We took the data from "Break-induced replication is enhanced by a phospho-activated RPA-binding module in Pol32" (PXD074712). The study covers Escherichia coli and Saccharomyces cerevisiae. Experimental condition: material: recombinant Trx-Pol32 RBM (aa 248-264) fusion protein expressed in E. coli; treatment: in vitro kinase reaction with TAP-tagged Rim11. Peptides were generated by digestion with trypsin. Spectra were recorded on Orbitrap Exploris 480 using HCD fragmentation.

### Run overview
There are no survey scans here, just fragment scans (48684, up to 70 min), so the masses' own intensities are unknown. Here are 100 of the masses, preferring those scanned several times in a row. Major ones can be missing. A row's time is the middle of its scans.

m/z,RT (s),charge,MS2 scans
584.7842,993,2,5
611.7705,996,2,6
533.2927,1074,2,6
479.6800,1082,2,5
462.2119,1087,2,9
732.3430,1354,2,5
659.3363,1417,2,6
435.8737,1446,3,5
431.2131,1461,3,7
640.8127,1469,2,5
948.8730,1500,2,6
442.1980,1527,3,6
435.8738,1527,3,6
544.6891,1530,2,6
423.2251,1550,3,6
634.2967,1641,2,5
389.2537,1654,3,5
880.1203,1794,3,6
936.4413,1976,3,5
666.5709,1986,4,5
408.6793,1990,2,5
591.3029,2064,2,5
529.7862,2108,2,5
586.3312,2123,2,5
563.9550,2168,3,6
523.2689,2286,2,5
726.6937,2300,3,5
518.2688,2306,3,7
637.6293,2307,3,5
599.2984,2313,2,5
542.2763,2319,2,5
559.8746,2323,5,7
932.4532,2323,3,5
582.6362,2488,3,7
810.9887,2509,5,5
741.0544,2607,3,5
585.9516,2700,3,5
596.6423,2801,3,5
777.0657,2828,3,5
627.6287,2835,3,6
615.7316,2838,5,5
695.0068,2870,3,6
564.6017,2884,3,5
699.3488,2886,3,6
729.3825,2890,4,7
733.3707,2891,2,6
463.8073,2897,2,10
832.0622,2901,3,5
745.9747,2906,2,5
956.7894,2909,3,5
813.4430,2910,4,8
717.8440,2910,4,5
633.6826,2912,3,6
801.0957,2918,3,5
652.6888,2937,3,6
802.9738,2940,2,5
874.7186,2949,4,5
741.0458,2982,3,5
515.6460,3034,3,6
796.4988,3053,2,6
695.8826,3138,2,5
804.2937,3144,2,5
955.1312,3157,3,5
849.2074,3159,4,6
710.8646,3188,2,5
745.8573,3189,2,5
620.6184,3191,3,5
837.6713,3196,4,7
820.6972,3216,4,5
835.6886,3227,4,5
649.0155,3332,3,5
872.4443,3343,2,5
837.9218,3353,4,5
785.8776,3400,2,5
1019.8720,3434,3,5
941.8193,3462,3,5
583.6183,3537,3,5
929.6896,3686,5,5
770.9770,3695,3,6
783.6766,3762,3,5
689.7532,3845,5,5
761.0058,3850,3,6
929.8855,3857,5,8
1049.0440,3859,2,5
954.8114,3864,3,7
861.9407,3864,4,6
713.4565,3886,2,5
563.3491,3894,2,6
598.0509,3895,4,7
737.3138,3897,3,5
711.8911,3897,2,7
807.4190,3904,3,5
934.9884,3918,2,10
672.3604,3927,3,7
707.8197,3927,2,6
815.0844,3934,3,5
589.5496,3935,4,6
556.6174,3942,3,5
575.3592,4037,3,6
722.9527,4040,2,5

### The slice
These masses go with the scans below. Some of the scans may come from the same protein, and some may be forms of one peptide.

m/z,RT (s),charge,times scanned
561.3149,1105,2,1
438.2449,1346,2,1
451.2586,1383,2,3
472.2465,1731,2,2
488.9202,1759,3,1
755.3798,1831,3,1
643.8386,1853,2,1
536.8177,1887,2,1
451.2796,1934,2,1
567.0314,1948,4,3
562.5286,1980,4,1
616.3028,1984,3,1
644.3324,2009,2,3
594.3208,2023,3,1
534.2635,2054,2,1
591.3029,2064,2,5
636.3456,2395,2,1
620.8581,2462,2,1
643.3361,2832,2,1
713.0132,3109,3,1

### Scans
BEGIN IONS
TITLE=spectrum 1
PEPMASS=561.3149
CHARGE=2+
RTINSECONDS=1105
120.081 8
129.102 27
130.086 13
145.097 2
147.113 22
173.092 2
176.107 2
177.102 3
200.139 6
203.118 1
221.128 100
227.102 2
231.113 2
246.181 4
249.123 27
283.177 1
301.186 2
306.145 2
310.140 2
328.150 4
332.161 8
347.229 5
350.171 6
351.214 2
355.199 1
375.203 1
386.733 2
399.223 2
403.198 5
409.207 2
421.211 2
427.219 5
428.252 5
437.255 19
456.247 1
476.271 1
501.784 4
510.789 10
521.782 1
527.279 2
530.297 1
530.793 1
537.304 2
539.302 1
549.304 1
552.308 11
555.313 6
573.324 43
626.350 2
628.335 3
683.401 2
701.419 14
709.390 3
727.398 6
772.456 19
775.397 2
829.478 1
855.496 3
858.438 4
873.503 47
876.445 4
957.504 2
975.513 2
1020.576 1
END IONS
Matches:
1. TFTAKPETVK, 0.99
Protein: Large ribosomal subunit protein uL13 (rplM, P0AA12)
Fragment matches: imm F at 120.081; y1-H2O at 129.102; y1-NH3 at 130.086; int TA-CO at 145.097; y1 at 147.113; int TA at 173.092; int AK at 200.139; a2 at 221.128; int PE at 227.102; b2-H2O at 231.113; y2 at 246.181; b2 at 249.123; int TAK-H2O at 283.177; int TAK at 301.186; int PET-H2O at 310.140; int PET at 328.150; b3-H2O at 332.161; y3 at 347.229; b3 at 350.171; y6^2+ at 351.214; int KPE at 355.199; y7^2+ at 386.733; b4-H2O at 403.198; b4 at 421.211; int PETV at 427.219; y8-H2O^2+ at 428.252; y8^2+ at 437.255; int KPET at 456.247; y4 at 476.271; y9-H2O^2+ at 501.784; y9^2+ at 510.789; b5 at 549.304; p-H2O^2+ at 552.308; y5-H2O at 555.313; y5 at 573.324; y6 at 701.419; y7 at 772.456; b7 at 775.397; y8-H2O at 855.496; b8-H2O at 858.438; y8 at 873.503; b8 at 876.445; b9-H2O at 957.504; b9 at 975.513; y9 at 1020.576

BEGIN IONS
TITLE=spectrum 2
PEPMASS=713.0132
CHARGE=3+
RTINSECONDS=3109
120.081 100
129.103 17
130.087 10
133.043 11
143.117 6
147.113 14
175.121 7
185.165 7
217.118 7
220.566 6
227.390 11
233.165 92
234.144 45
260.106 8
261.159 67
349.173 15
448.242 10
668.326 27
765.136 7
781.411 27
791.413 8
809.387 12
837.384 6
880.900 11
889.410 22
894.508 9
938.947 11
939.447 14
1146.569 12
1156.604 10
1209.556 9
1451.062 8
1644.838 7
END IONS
Matches:
1. FLVC(cam)NEDIDHIIGYVDSK, 0.99
Protein: Polyamine export protein (paeA, P0AE47)
Fragment matches: imm F at 120.081; y1-H2O at 129.103; y1-NH3 at 130.087; imm C(cam) at 133.043; y1 at 147.113; y2-NH3 at 217.118; a2 at 233.165; y2 at 234.144; int VC(cam) at 260.106; b2 at 261.159; y3 at 349.173; y4 at 448.242; y6 at 668.326; y7 at 781.411; y14^2+ at 809.387; y15-NH3^2+ at 880.900; y15^2+ at 889.410; y8 at 894.508; y16^2+ at 938.947; y16^2+ M+1 at 939.447; y10 at 1146.569

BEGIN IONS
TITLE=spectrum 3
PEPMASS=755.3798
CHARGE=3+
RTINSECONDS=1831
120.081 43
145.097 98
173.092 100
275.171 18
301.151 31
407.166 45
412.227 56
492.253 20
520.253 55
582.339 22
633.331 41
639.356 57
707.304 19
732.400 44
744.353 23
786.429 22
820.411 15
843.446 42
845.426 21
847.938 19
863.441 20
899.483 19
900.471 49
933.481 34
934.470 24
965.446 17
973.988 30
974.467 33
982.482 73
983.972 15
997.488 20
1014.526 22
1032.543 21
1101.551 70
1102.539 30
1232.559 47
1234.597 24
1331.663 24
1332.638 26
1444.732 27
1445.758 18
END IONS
Matches:
1. TAQPGDHILVMSNGGFGGIHQK, 0.99
Protein: UDP-N-acetylmuramate--L-alanyl-gamma-D-glutamyl-meso-2,6-diaminoheptandioate ligase (mpl, P37773)
Fragment matches: imm F at 120.081; a2 at 145.097; b2 at 173.092; y2 at 275.171; b3 at 301.151; int PGDH at 407.166; y3 at 412.227; int PGDHI at 520.253; y5 at 582.339; int PGDHIL at 633.331; y6 at 639.356; b7 at 707.304; y7 at 786.429; y8 at 843.446; y16^2+ at 847.938; y9 at 900.471; b9 at 933.481; y19-NH3^2+ at 973.988; y19^2+ at 982.482; y10-NH3 at 997.488; y10 at 1014.526; b10 at 1032.543; y11 at 1101.551; y13 at 1331.663; y14 at 1444.732

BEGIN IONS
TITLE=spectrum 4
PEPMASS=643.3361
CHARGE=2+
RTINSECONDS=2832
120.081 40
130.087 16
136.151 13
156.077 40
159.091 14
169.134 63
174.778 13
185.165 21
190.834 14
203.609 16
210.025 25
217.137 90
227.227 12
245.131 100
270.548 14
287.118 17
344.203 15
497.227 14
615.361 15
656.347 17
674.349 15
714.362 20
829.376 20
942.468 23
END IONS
Matches:
1. LMVIDSIQVMH, 0.99
Protein: DNA repair protein RadA (radA, P24554)
Fragment matches: y1 at 156.077; a2 at 217.137; b2 at 245.131; y2 at 287.118; b3 at 344.203; y4-NH3 at 497.227; y6 at 714.362; y7 at 829.376; y8 at 942.468

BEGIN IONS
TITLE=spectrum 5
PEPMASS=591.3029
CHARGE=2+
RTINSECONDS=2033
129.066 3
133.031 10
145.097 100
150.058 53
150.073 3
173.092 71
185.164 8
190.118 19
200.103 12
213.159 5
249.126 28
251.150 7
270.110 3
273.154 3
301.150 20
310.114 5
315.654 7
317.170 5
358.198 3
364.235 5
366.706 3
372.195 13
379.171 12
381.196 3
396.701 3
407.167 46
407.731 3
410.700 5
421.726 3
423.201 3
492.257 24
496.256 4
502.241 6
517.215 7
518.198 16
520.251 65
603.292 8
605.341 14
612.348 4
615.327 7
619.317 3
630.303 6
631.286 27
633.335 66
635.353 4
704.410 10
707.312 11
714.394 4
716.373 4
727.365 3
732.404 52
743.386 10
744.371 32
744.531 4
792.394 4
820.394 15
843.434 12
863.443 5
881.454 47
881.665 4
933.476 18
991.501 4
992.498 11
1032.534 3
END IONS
Relative to scan 3, the neutral mass is about 1082.53 Da lighter. The peaks in common include scan 3's b2, b3, b7 and b9.
Matches:
1. TAQPGDHILVM, 0.99
Protein: UDP-N-acetylmuramate--L-alanyl-gamma-D-glutamyl-meso-2,6-diaminoheptandioate ligase (mpl, P37773)
Fragment matches: a2 at 145.097; y1 at 150.058; b2 at 173.092; int LV-CO at 185.164; int AQ at 200.103; int LV at 213.159; y2 at 249.126; int HI at 251.150; int PGD at 270.110; a3 at 273.154; b3 at 301.150; int GDH at 310.114; int HIL at 364.235; int PGDH at 407.167; b8^2+ at 410.700; int GDHI at 423.201; y9-H2O^2+ at 496.256; int PGDHI at 520.251; y5 at 612.348; int PGDHIL at 633.335; b7 at 707.312; a8 at 792.394; b8 at 820.394; y8-H2O at 863.443; y8 at 881.454; b9 at 933.476; y9-H2O at 991.501

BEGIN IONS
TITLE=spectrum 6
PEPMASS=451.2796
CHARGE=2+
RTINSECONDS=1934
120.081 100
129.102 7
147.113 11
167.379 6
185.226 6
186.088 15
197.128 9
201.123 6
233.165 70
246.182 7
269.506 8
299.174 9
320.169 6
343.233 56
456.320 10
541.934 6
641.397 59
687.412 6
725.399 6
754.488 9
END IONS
Matches:
1. FIANIPVK, 0.99
Protein: Probable L,D-transpeptidase YcbB (ycbB, P22525)
Fragment matches: imm F at 120.081; y1-H2O at 129.102; y1 at 147.113; int AN at 186.088; int PV at 197.128; a2 at 233.165; y2 at 246.182; int IAN at 299.174; y3 at 343.233; y4 at 456.320; y6 at 641.397; y7 at 754.488

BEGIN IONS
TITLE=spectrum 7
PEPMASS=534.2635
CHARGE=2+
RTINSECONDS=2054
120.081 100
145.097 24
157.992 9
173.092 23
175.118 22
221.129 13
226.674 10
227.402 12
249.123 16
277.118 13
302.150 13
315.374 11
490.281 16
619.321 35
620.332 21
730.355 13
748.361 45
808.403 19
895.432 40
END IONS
Matches:
1. ATFEEMIAR, 0.99
Protein: Large ribosomal subunit protein uL13 (rplM, P0AA12)
Fragment matches: imm F at 120.081; a2 at 145.097; b2 at 173.092; y1 at 175.118; int TF-CO at 221.129; int TF at 249.123; int FE at 277.118; b3-H2O at 302.150; y4 at 490.281; y5 at 619.321; y6-H2O at 730.355; y6 at 748.361; y7 at 895.432

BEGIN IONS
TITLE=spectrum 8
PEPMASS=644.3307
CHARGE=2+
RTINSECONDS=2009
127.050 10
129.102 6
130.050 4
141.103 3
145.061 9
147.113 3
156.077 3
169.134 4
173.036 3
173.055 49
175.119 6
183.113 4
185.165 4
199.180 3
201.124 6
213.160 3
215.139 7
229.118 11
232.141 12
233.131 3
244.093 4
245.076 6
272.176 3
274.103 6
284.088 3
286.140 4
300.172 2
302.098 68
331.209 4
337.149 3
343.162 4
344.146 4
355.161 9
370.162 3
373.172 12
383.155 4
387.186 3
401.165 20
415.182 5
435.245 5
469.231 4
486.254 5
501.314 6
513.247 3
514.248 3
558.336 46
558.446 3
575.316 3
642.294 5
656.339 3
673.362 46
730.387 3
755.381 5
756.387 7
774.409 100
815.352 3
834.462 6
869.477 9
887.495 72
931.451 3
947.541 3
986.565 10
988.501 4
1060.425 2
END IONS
Matches:
1. GDEVLTN(deam)GGLVGR, 0.99
Protein: Sec translocon accessory complex subunit YajC (yajC, P0ADZ9)
Fragment matches: a2 at 145.061; b2 at 173.055; y1 at 175.119; int VL-CO at 185.165; int EV-CO at 201.124; int VL at 213.160; int LT at 215.139; int EV at 229.118; y2 at 232.141; int DE at 245.076; a3 at 274.103; b3-H2O at 284.088; b3 at 302.098; y3 at 331.209; int N(deam)GGL at 343.162; int DEV at 344.146; a4 at 373.172; b4-H2O at 383.155; int LTN(deam)G at 387.186; b4 at 401.165; y9-H2O^2+ at 435.245; a5 at 486.254; y5 at 501.314; b5 at 514.248; y6 at 558.336; y7-NH3 at 656.339; y7 at 673.362; y8 at 774.409; y9-H2O at 869.477; y9 at 887.495; y10 at 986.565

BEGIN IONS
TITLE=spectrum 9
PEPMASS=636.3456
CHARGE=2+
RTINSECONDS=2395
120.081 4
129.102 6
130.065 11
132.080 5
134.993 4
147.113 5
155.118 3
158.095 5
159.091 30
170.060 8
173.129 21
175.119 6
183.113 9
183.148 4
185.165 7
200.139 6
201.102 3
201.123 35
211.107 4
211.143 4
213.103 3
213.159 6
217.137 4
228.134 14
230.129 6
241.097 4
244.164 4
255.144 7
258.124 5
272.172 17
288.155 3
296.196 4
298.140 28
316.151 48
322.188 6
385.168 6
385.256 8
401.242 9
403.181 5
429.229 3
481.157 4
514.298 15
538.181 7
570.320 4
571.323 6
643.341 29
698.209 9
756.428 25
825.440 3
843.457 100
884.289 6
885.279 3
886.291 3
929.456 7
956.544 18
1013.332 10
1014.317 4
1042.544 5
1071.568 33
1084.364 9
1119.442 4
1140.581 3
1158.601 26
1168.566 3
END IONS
Matches:
1. LSDISLEELPR, 0.99
Protein: DNA repair protein RadA (radA, P24554)
Fragment matches: y1-NH3 at 158.095; a2 at 173.129; y1 at 175.119; b2-H2O at 183.113; int LP-CO at 183.148; b2 at 201.123; int LP at 211.143; y2-NH3 at 255.144; y2 at 272.172; a3 at 288.155; b3-H2O at 298.140; b3 at 316.151; y3 at 385.256; int SDIS at 403.181; y4 at 514.298; y5 at 643.341; y6 at 756.428; y7-H2O at 825.440; y7 at 843.457; y8 at 956.544; y9 at 1071.568; y10-H2O at 1140.581; y10 at 1158.601

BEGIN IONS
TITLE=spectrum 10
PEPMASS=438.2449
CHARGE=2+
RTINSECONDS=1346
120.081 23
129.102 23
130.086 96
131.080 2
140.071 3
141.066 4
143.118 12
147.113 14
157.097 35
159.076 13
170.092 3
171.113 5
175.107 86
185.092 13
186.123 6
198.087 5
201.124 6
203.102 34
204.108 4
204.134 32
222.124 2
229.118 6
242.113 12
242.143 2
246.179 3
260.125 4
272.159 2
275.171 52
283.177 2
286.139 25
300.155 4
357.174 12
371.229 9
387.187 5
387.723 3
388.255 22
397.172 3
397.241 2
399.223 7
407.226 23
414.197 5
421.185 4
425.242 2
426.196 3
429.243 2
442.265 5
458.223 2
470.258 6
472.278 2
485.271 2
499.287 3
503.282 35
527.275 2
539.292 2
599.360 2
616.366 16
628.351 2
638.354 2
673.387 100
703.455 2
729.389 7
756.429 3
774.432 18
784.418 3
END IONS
Matches:
1. TTGIDIAGK, 0.99
Protein: Ribosomal protein bS6--L-glutamate ligase (rimK, P0C0U5)
Fragment matches: y1-H2O at 129.102; y1-NH3 at 130.086; int TG-CO at 131.080; int TG-H2O at 141.066; int GI-CO at 143.118; y1 at 147.113; int TG at 159.076; int GI at 171.113; a2 at 175.107; b2-H2O at 185.092; y2-H2O at 186.123; int ID-CO at 201.124; b2 at 203.102; y2 at 204.134; int ID at 229.118; b3-H2O at 242.113; b3 at 260.125; int TGI at 272.159; y3 at 275.171; int GID at 286.139; int DIA at 300.155; int DIAG at 357.174; y4-NH3 at 371.229; int TGID at 387.187; y8^2+ at 387.723; y4 at 388.255; int GIDI at 399.223; p-H2O^2+ at 429.243; y5-H2O at 485.271; y5 at 503.282; y6 at 616.366; y7 at 673.387; y8-H2O at 756.429; y8 at 774.432

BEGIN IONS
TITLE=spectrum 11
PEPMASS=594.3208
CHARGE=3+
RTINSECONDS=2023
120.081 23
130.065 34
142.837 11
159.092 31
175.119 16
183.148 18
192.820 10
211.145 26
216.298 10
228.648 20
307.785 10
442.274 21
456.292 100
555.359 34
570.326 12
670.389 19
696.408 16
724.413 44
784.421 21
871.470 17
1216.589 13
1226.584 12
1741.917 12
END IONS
Matches:
1. ATLRPGQWSNDVPALR, 0.99
Protein: Probable L,D-transpeptidase YcbB (ycbB, P22525)
Fragment matches: imm W at 159.092; y1 at 175.119; y4^2+ at 228.648; b4 at 442.274; y4 at 456.292; y5 at 555.359; y6 at 670.389; b7 at 724.413; y7 at 784.421; y8 at 871.470; b11 at 1226.584

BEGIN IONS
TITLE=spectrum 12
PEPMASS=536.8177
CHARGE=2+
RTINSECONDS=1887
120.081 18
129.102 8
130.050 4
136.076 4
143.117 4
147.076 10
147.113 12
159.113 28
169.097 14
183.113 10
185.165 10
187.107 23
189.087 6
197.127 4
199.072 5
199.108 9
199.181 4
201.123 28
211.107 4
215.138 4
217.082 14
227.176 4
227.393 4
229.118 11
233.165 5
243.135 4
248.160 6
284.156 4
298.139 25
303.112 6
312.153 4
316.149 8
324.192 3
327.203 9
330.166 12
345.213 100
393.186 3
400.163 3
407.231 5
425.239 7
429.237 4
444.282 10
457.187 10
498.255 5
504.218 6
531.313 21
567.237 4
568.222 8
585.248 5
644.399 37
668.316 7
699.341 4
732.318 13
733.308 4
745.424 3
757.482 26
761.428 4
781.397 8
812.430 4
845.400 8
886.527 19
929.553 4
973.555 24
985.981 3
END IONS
Matches:
1. VSELLSVPTK, 0.99
Protein: Lipid A 1-diphosphate synthase (lpxT, P76445)
Fragment matches: y1-H2O at 129.102; y1 at 147.113; a2 at 159.113; b2-H2O at 169.097; int LS-H2O at 183.113; b2 at 187.107; int SE-CO at 189.087; int VP at 197.127; int SE-H2O at 199.072; int PT at 199.108; int LL-CO at 199.181; int LS at 201.123; int EL-CO at 215.138; int SE at 217.082; int LL at 227.176; int EL at 243.135; y2 at 248.160; b3-H2O at 298.139; int SEL-H2O at 312.153; b3 at 316.149; y3-H2O at 327.203; int SEL at 330.166; y3 at 345.213; b4 at 429.237; y4 at 444.282; y5 at 531.313; y6 at 644.399; y7 at 757.482; y8 at 886.527; y9 at 973.555

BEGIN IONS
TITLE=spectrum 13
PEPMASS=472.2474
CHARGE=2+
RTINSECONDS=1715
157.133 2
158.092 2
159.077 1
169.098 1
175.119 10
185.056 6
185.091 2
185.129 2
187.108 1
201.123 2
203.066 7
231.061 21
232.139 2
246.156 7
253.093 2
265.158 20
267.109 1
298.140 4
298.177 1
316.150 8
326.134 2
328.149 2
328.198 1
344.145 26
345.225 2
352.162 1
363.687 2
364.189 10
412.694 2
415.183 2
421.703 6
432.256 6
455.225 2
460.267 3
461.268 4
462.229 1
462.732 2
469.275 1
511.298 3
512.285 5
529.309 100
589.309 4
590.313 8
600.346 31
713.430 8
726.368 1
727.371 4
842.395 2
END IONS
Matches:
1. DDLAPSLGR, 0.99
Protein: UDP-N-acetylmuramate--L-alanyl-gamma-D-glutamyl-meso-2,6-diaminoheptandioate ligase (mpl, P37773)
Fragment matches: int LA-CO at 157.133; y1-NH3 at 158.092; int AP at 169.098; y1 at 175.119; int PS at 185.091; int LA at 185.129; int SL at 201.123; a2 at 203.066; b2 at 231.061; y2 at 232.139; y5^2+ at 265.158; int PSL at 298.177; a3 at 316.150; b3-H2O at 326.134; y3-NH3 at 328.198; b3 at 344.145; y3 at 345.225; b4 at 415.183; y4 at 432.256; y5-H2O at 511.298; y5-NH3 at 512.285; y5 at 529.309; y6 at 600.346; y7 at 713.430

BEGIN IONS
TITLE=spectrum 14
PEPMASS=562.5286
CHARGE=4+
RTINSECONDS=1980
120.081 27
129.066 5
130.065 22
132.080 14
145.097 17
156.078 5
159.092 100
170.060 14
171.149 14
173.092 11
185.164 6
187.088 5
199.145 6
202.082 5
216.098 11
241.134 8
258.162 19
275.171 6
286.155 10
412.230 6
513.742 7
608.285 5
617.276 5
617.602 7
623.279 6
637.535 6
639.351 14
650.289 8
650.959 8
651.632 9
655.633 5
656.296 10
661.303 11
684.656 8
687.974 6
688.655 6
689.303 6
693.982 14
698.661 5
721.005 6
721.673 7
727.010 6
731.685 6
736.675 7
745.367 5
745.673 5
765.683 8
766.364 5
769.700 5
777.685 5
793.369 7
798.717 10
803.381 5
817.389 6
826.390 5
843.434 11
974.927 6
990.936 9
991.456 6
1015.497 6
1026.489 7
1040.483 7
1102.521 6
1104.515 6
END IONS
Matches:
1. TAQPGDHILVMSN(-nh3)GGFGGIHQK, 0.35
2. another sequence or form, 0.65
Protein: UDP-N-acetylmuramate--L-alanyl-gamma-D-glutamyl-meso-2,6-diaminoheptandioate ligase (mpl, P37773), if the peptide is right
Fragment matches: imm F at 120.081; a2 at 145.097; b2 at 173.092; y2 at 275.171; y3 at 412.230; y12^2+ at 608.285; y6 at 639.351; b7-H2O at 689.303; b8-NH3 at 803.381; y8 at 843.434

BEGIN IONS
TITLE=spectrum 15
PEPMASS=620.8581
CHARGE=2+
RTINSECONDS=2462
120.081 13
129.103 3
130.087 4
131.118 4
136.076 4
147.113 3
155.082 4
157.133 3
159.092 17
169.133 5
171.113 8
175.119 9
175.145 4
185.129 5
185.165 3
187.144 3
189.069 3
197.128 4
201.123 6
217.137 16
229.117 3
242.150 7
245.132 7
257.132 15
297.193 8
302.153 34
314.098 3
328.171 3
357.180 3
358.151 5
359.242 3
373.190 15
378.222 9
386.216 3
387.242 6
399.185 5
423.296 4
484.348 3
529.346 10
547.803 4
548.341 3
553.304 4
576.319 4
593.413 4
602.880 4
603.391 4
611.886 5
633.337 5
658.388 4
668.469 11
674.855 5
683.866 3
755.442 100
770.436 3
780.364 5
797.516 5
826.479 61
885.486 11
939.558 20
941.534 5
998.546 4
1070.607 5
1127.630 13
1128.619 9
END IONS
Matches:
1. IGMIAPEAVALR, 0.99
Protein: Polyamine export protein (paeA, P0AE47)
Fragment matches: int IA-CO at 157.133; b2 at 171.113; y1 at 175.119; int IA at 185.129; int GM at 189.069; int MI-CO at 217.137; int AVA at 242.150; int MI at 245.132; b3 at 302.153; y3 at 359.242; int GMIA at 373.190; y7^2+ at 378.222; y5 at 529.346; y6 at 658.388; y7 at 755.442; y8 at 826.479; y9 at 939.558; y10 at 1070.607; y11 at 1127.630

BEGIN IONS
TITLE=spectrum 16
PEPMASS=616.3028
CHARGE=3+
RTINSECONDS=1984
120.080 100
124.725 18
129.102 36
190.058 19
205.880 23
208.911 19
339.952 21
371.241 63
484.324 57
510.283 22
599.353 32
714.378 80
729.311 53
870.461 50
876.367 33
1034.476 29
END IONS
Matches:
1. QRDEAEFTGVDDIPVR, 0.90
Protein: Lysophospholipase L2 (pldB, P07000)
Fragment matches: imm F at 120.080; y3 at 371.241; y4 at 484.324; y5 at 599.353; y6 at 714.378; b6 at 729.311; y8 at 870.461; b7 at 876.367

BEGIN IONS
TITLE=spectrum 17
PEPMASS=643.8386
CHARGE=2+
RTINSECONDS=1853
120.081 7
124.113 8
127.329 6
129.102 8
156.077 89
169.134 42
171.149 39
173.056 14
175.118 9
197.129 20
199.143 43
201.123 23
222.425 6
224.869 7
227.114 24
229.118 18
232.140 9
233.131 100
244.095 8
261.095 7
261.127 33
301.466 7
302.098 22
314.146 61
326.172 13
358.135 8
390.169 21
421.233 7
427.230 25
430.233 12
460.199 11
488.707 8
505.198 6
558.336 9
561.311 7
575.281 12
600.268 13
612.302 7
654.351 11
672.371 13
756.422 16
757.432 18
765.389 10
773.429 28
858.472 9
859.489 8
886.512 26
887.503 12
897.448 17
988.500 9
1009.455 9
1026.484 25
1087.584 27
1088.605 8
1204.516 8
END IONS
Against scan 8, the neutral mass is about 0.98 Da lighter. Recurring here: scan 8's b2, b3, y1, y2 and y6. Shifted by that mass: scan 8's y7 to 672.371, y8 to 773.429, y9 to 886.512.
Matches:
1. GDEVLTNGGLVGR, 0.90
Protein: Sec translocon accessory complex subunit YajC (yajC, P0ADZ9)
Fragment matches: b2 at 173.056; y1 at 175.118; y2 at 232.140; b3 at 302.098; y6 at 558.336; y7 at 672.371; y8 at 773.429; y9 at 886.512

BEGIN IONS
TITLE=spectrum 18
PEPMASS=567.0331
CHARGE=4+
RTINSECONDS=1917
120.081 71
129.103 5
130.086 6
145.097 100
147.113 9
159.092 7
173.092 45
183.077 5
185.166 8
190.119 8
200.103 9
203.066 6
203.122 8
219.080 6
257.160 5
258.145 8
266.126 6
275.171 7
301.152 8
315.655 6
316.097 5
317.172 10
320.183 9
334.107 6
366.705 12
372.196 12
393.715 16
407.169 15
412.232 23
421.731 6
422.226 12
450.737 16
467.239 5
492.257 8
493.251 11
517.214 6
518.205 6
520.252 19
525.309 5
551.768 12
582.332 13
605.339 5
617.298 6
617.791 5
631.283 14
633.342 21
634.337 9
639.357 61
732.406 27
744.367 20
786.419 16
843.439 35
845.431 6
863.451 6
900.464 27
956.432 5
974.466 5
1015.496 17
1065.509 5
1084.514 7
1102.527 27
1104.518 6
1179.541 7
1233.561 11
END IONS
Compared with scan 3, this peptide measures about 0.99 Da heavier. The peaks in common include scan 3's b3, y2, y3, y5, y6, y7, y8 and y9. Shifted by that mass: that scan's y10 to 1015.496, y11 to 1102.527.
Matches:
1. TAQPGDHILVMSN(deam)GGFGGIHQK, 0.99
Protein: UDP-N-acetylmuramate--L-alanyl-gamma-D-glutamyl-meso-2,6-diaminoheptandioate ligase (mpl, P37773)
Fragment matches: imm F at 120.081; y1-H2O at 129.103; y1-NH3 at 130.086; a2 at 145.097; y1 at 147.113; b2 at 173.092; int AQ at 200.103; int SN(deam) at 203.066; int MS at 219.080; y2-H2O at 257.160; y2-NH3 at 258.145; int HQ at 266.126; y2 at 275.171; b3 at 301.152; int MSN(deam)-H2O at 316.097; y6^2+ at 320.183; int MSN(deam) at 334.107; y7^2+ at 393.715; int PGDH at 407.169; y3 at 412.232; y8^2+ at 422.226; y9^2+ at 450.737; b9^2+ at 467.239; int PGDHI at 520.252; y4 at 525.309; y11^2+ at 551.768; y5 at 582.332; y12^2+ at 617.298; y6 at 639.357; y7 at 786.419; y8 at 843.439; y9 at 900.464; y19-NH3^2+ at 974.466; y10 at 1015.496; y11-H2O at 1084.514; y11 at 1102.527; y12 at 1233.561

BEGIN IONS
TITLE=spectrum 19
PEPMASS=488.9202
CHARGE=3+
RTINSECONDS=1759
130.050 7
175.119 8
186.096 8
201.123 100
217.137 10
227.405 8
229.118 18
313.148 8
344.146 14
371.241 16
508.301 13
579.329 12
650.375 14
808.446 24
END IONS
Matches:
1. DLDLEASAAAHPVR, 0.99
Protein: Biopolymer transport protein ExbB (exbB, P0ABU8)
Fragment matches: y1 at 175.119; a2 at 201.123; b2 at 229.118; b3 at 344.146; y3 at 371.241; y4 at 508.301; y6 at 650.375; y8 at 808.446

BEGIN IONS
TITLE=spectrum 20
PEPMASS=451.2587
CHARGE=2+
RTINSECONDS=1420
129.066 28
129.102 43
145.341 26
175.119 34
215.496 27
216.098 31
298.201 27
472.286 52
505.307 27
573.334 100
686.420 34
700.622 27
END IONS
Matches:
1. AGSLTSPLR, 0.99
Protein: Holliday junction branch migration complex subunit RuvB (ruvB, P0A813)
Fragment matches: b2 at 129.066; y1 at 175.119; b3 at 216.098; y4 at 472.286; y5 at 573.334; y6 at 686.420

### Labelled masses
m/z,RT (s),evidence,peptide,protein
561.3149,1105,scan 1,TFTAKPETVK,rplM
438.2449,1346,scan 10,TTGIDIAGK,rimK
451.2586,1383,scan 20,AGSLTSPLR,ruvB
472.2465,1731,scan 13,DDLAPSLGR,mpl
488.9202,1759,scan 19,DLDLEASAAAHPVR,exbB
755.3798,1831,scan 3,TAQPGDHILVMSNGGFGGIHQK,mpl
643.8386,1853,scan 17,GDEVLTNGGLVGR,yajC
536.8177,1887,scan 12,VSELLSVPTK,lpxT
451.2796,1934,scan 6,FIANIPVK,ycbB
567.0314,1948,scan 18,TAQPGDHILVMSN(deam)GGFGGIHQK,mpl
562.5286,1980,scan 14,TAQPGDHILVMSN(-nh3)GGFGGIHQK (only a guess),"mpl, if the peptide is right"
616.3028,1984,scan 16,QRDEAEFTGVDDIPVR,pldB
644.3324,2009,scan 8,GDEVLTN(deam)GGLVGR,yajC
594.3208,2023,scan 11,ATLRPGQWSNDVPALR,ycbB
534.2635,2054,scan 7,ATFEEMIAR,rplM
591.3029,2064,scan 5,TAQPGDHILVM,mpl
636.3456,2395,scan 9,LSDISLEELPR,radA
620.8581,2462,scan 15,IGMIAPEAVALR,paeA
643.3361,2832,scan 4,LMVIDSIQVMH,radA
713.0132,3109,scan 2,FLVC(cam)NEDIDHIIGYVDSK,paeA

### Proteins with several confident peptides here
- Scans 1 and 7: 2 peptides of Large ribosomal subunit protein uL13 (rplM, P0AA12). These scans cover residues 3-12 and 87-95 of its 142 residues.
- Scans 2 and 15: 2 peptides of Polyamine export protein (paeA, P0AE47). These scans cover residues 124-135 and 246-263 of its 447 residues.
- Scans 3, 5, 13 and 18: 3 peptides of UDP-N-acetylmuramate--L-alanyl-gamma-D-glutamyl-meso-2,6-diaminoheptandioate ligase (mpl, P37773). These scans cover residues 372-380 and 423-444 of its 457 residues. Scan 14 may belong here too.
- Scans 4 and 9: 2 peptides of DNA repair protein RadA (radA, P24554). These scans cover residues 66-76 and 173-183 of its 460 residues.
- Scans 6 and 11: 2 peptides of Probable L,D-transpeptidase YcbB (ycbB, P22525). These scans cover residues 163-170 and 241-256 of its 615 residues.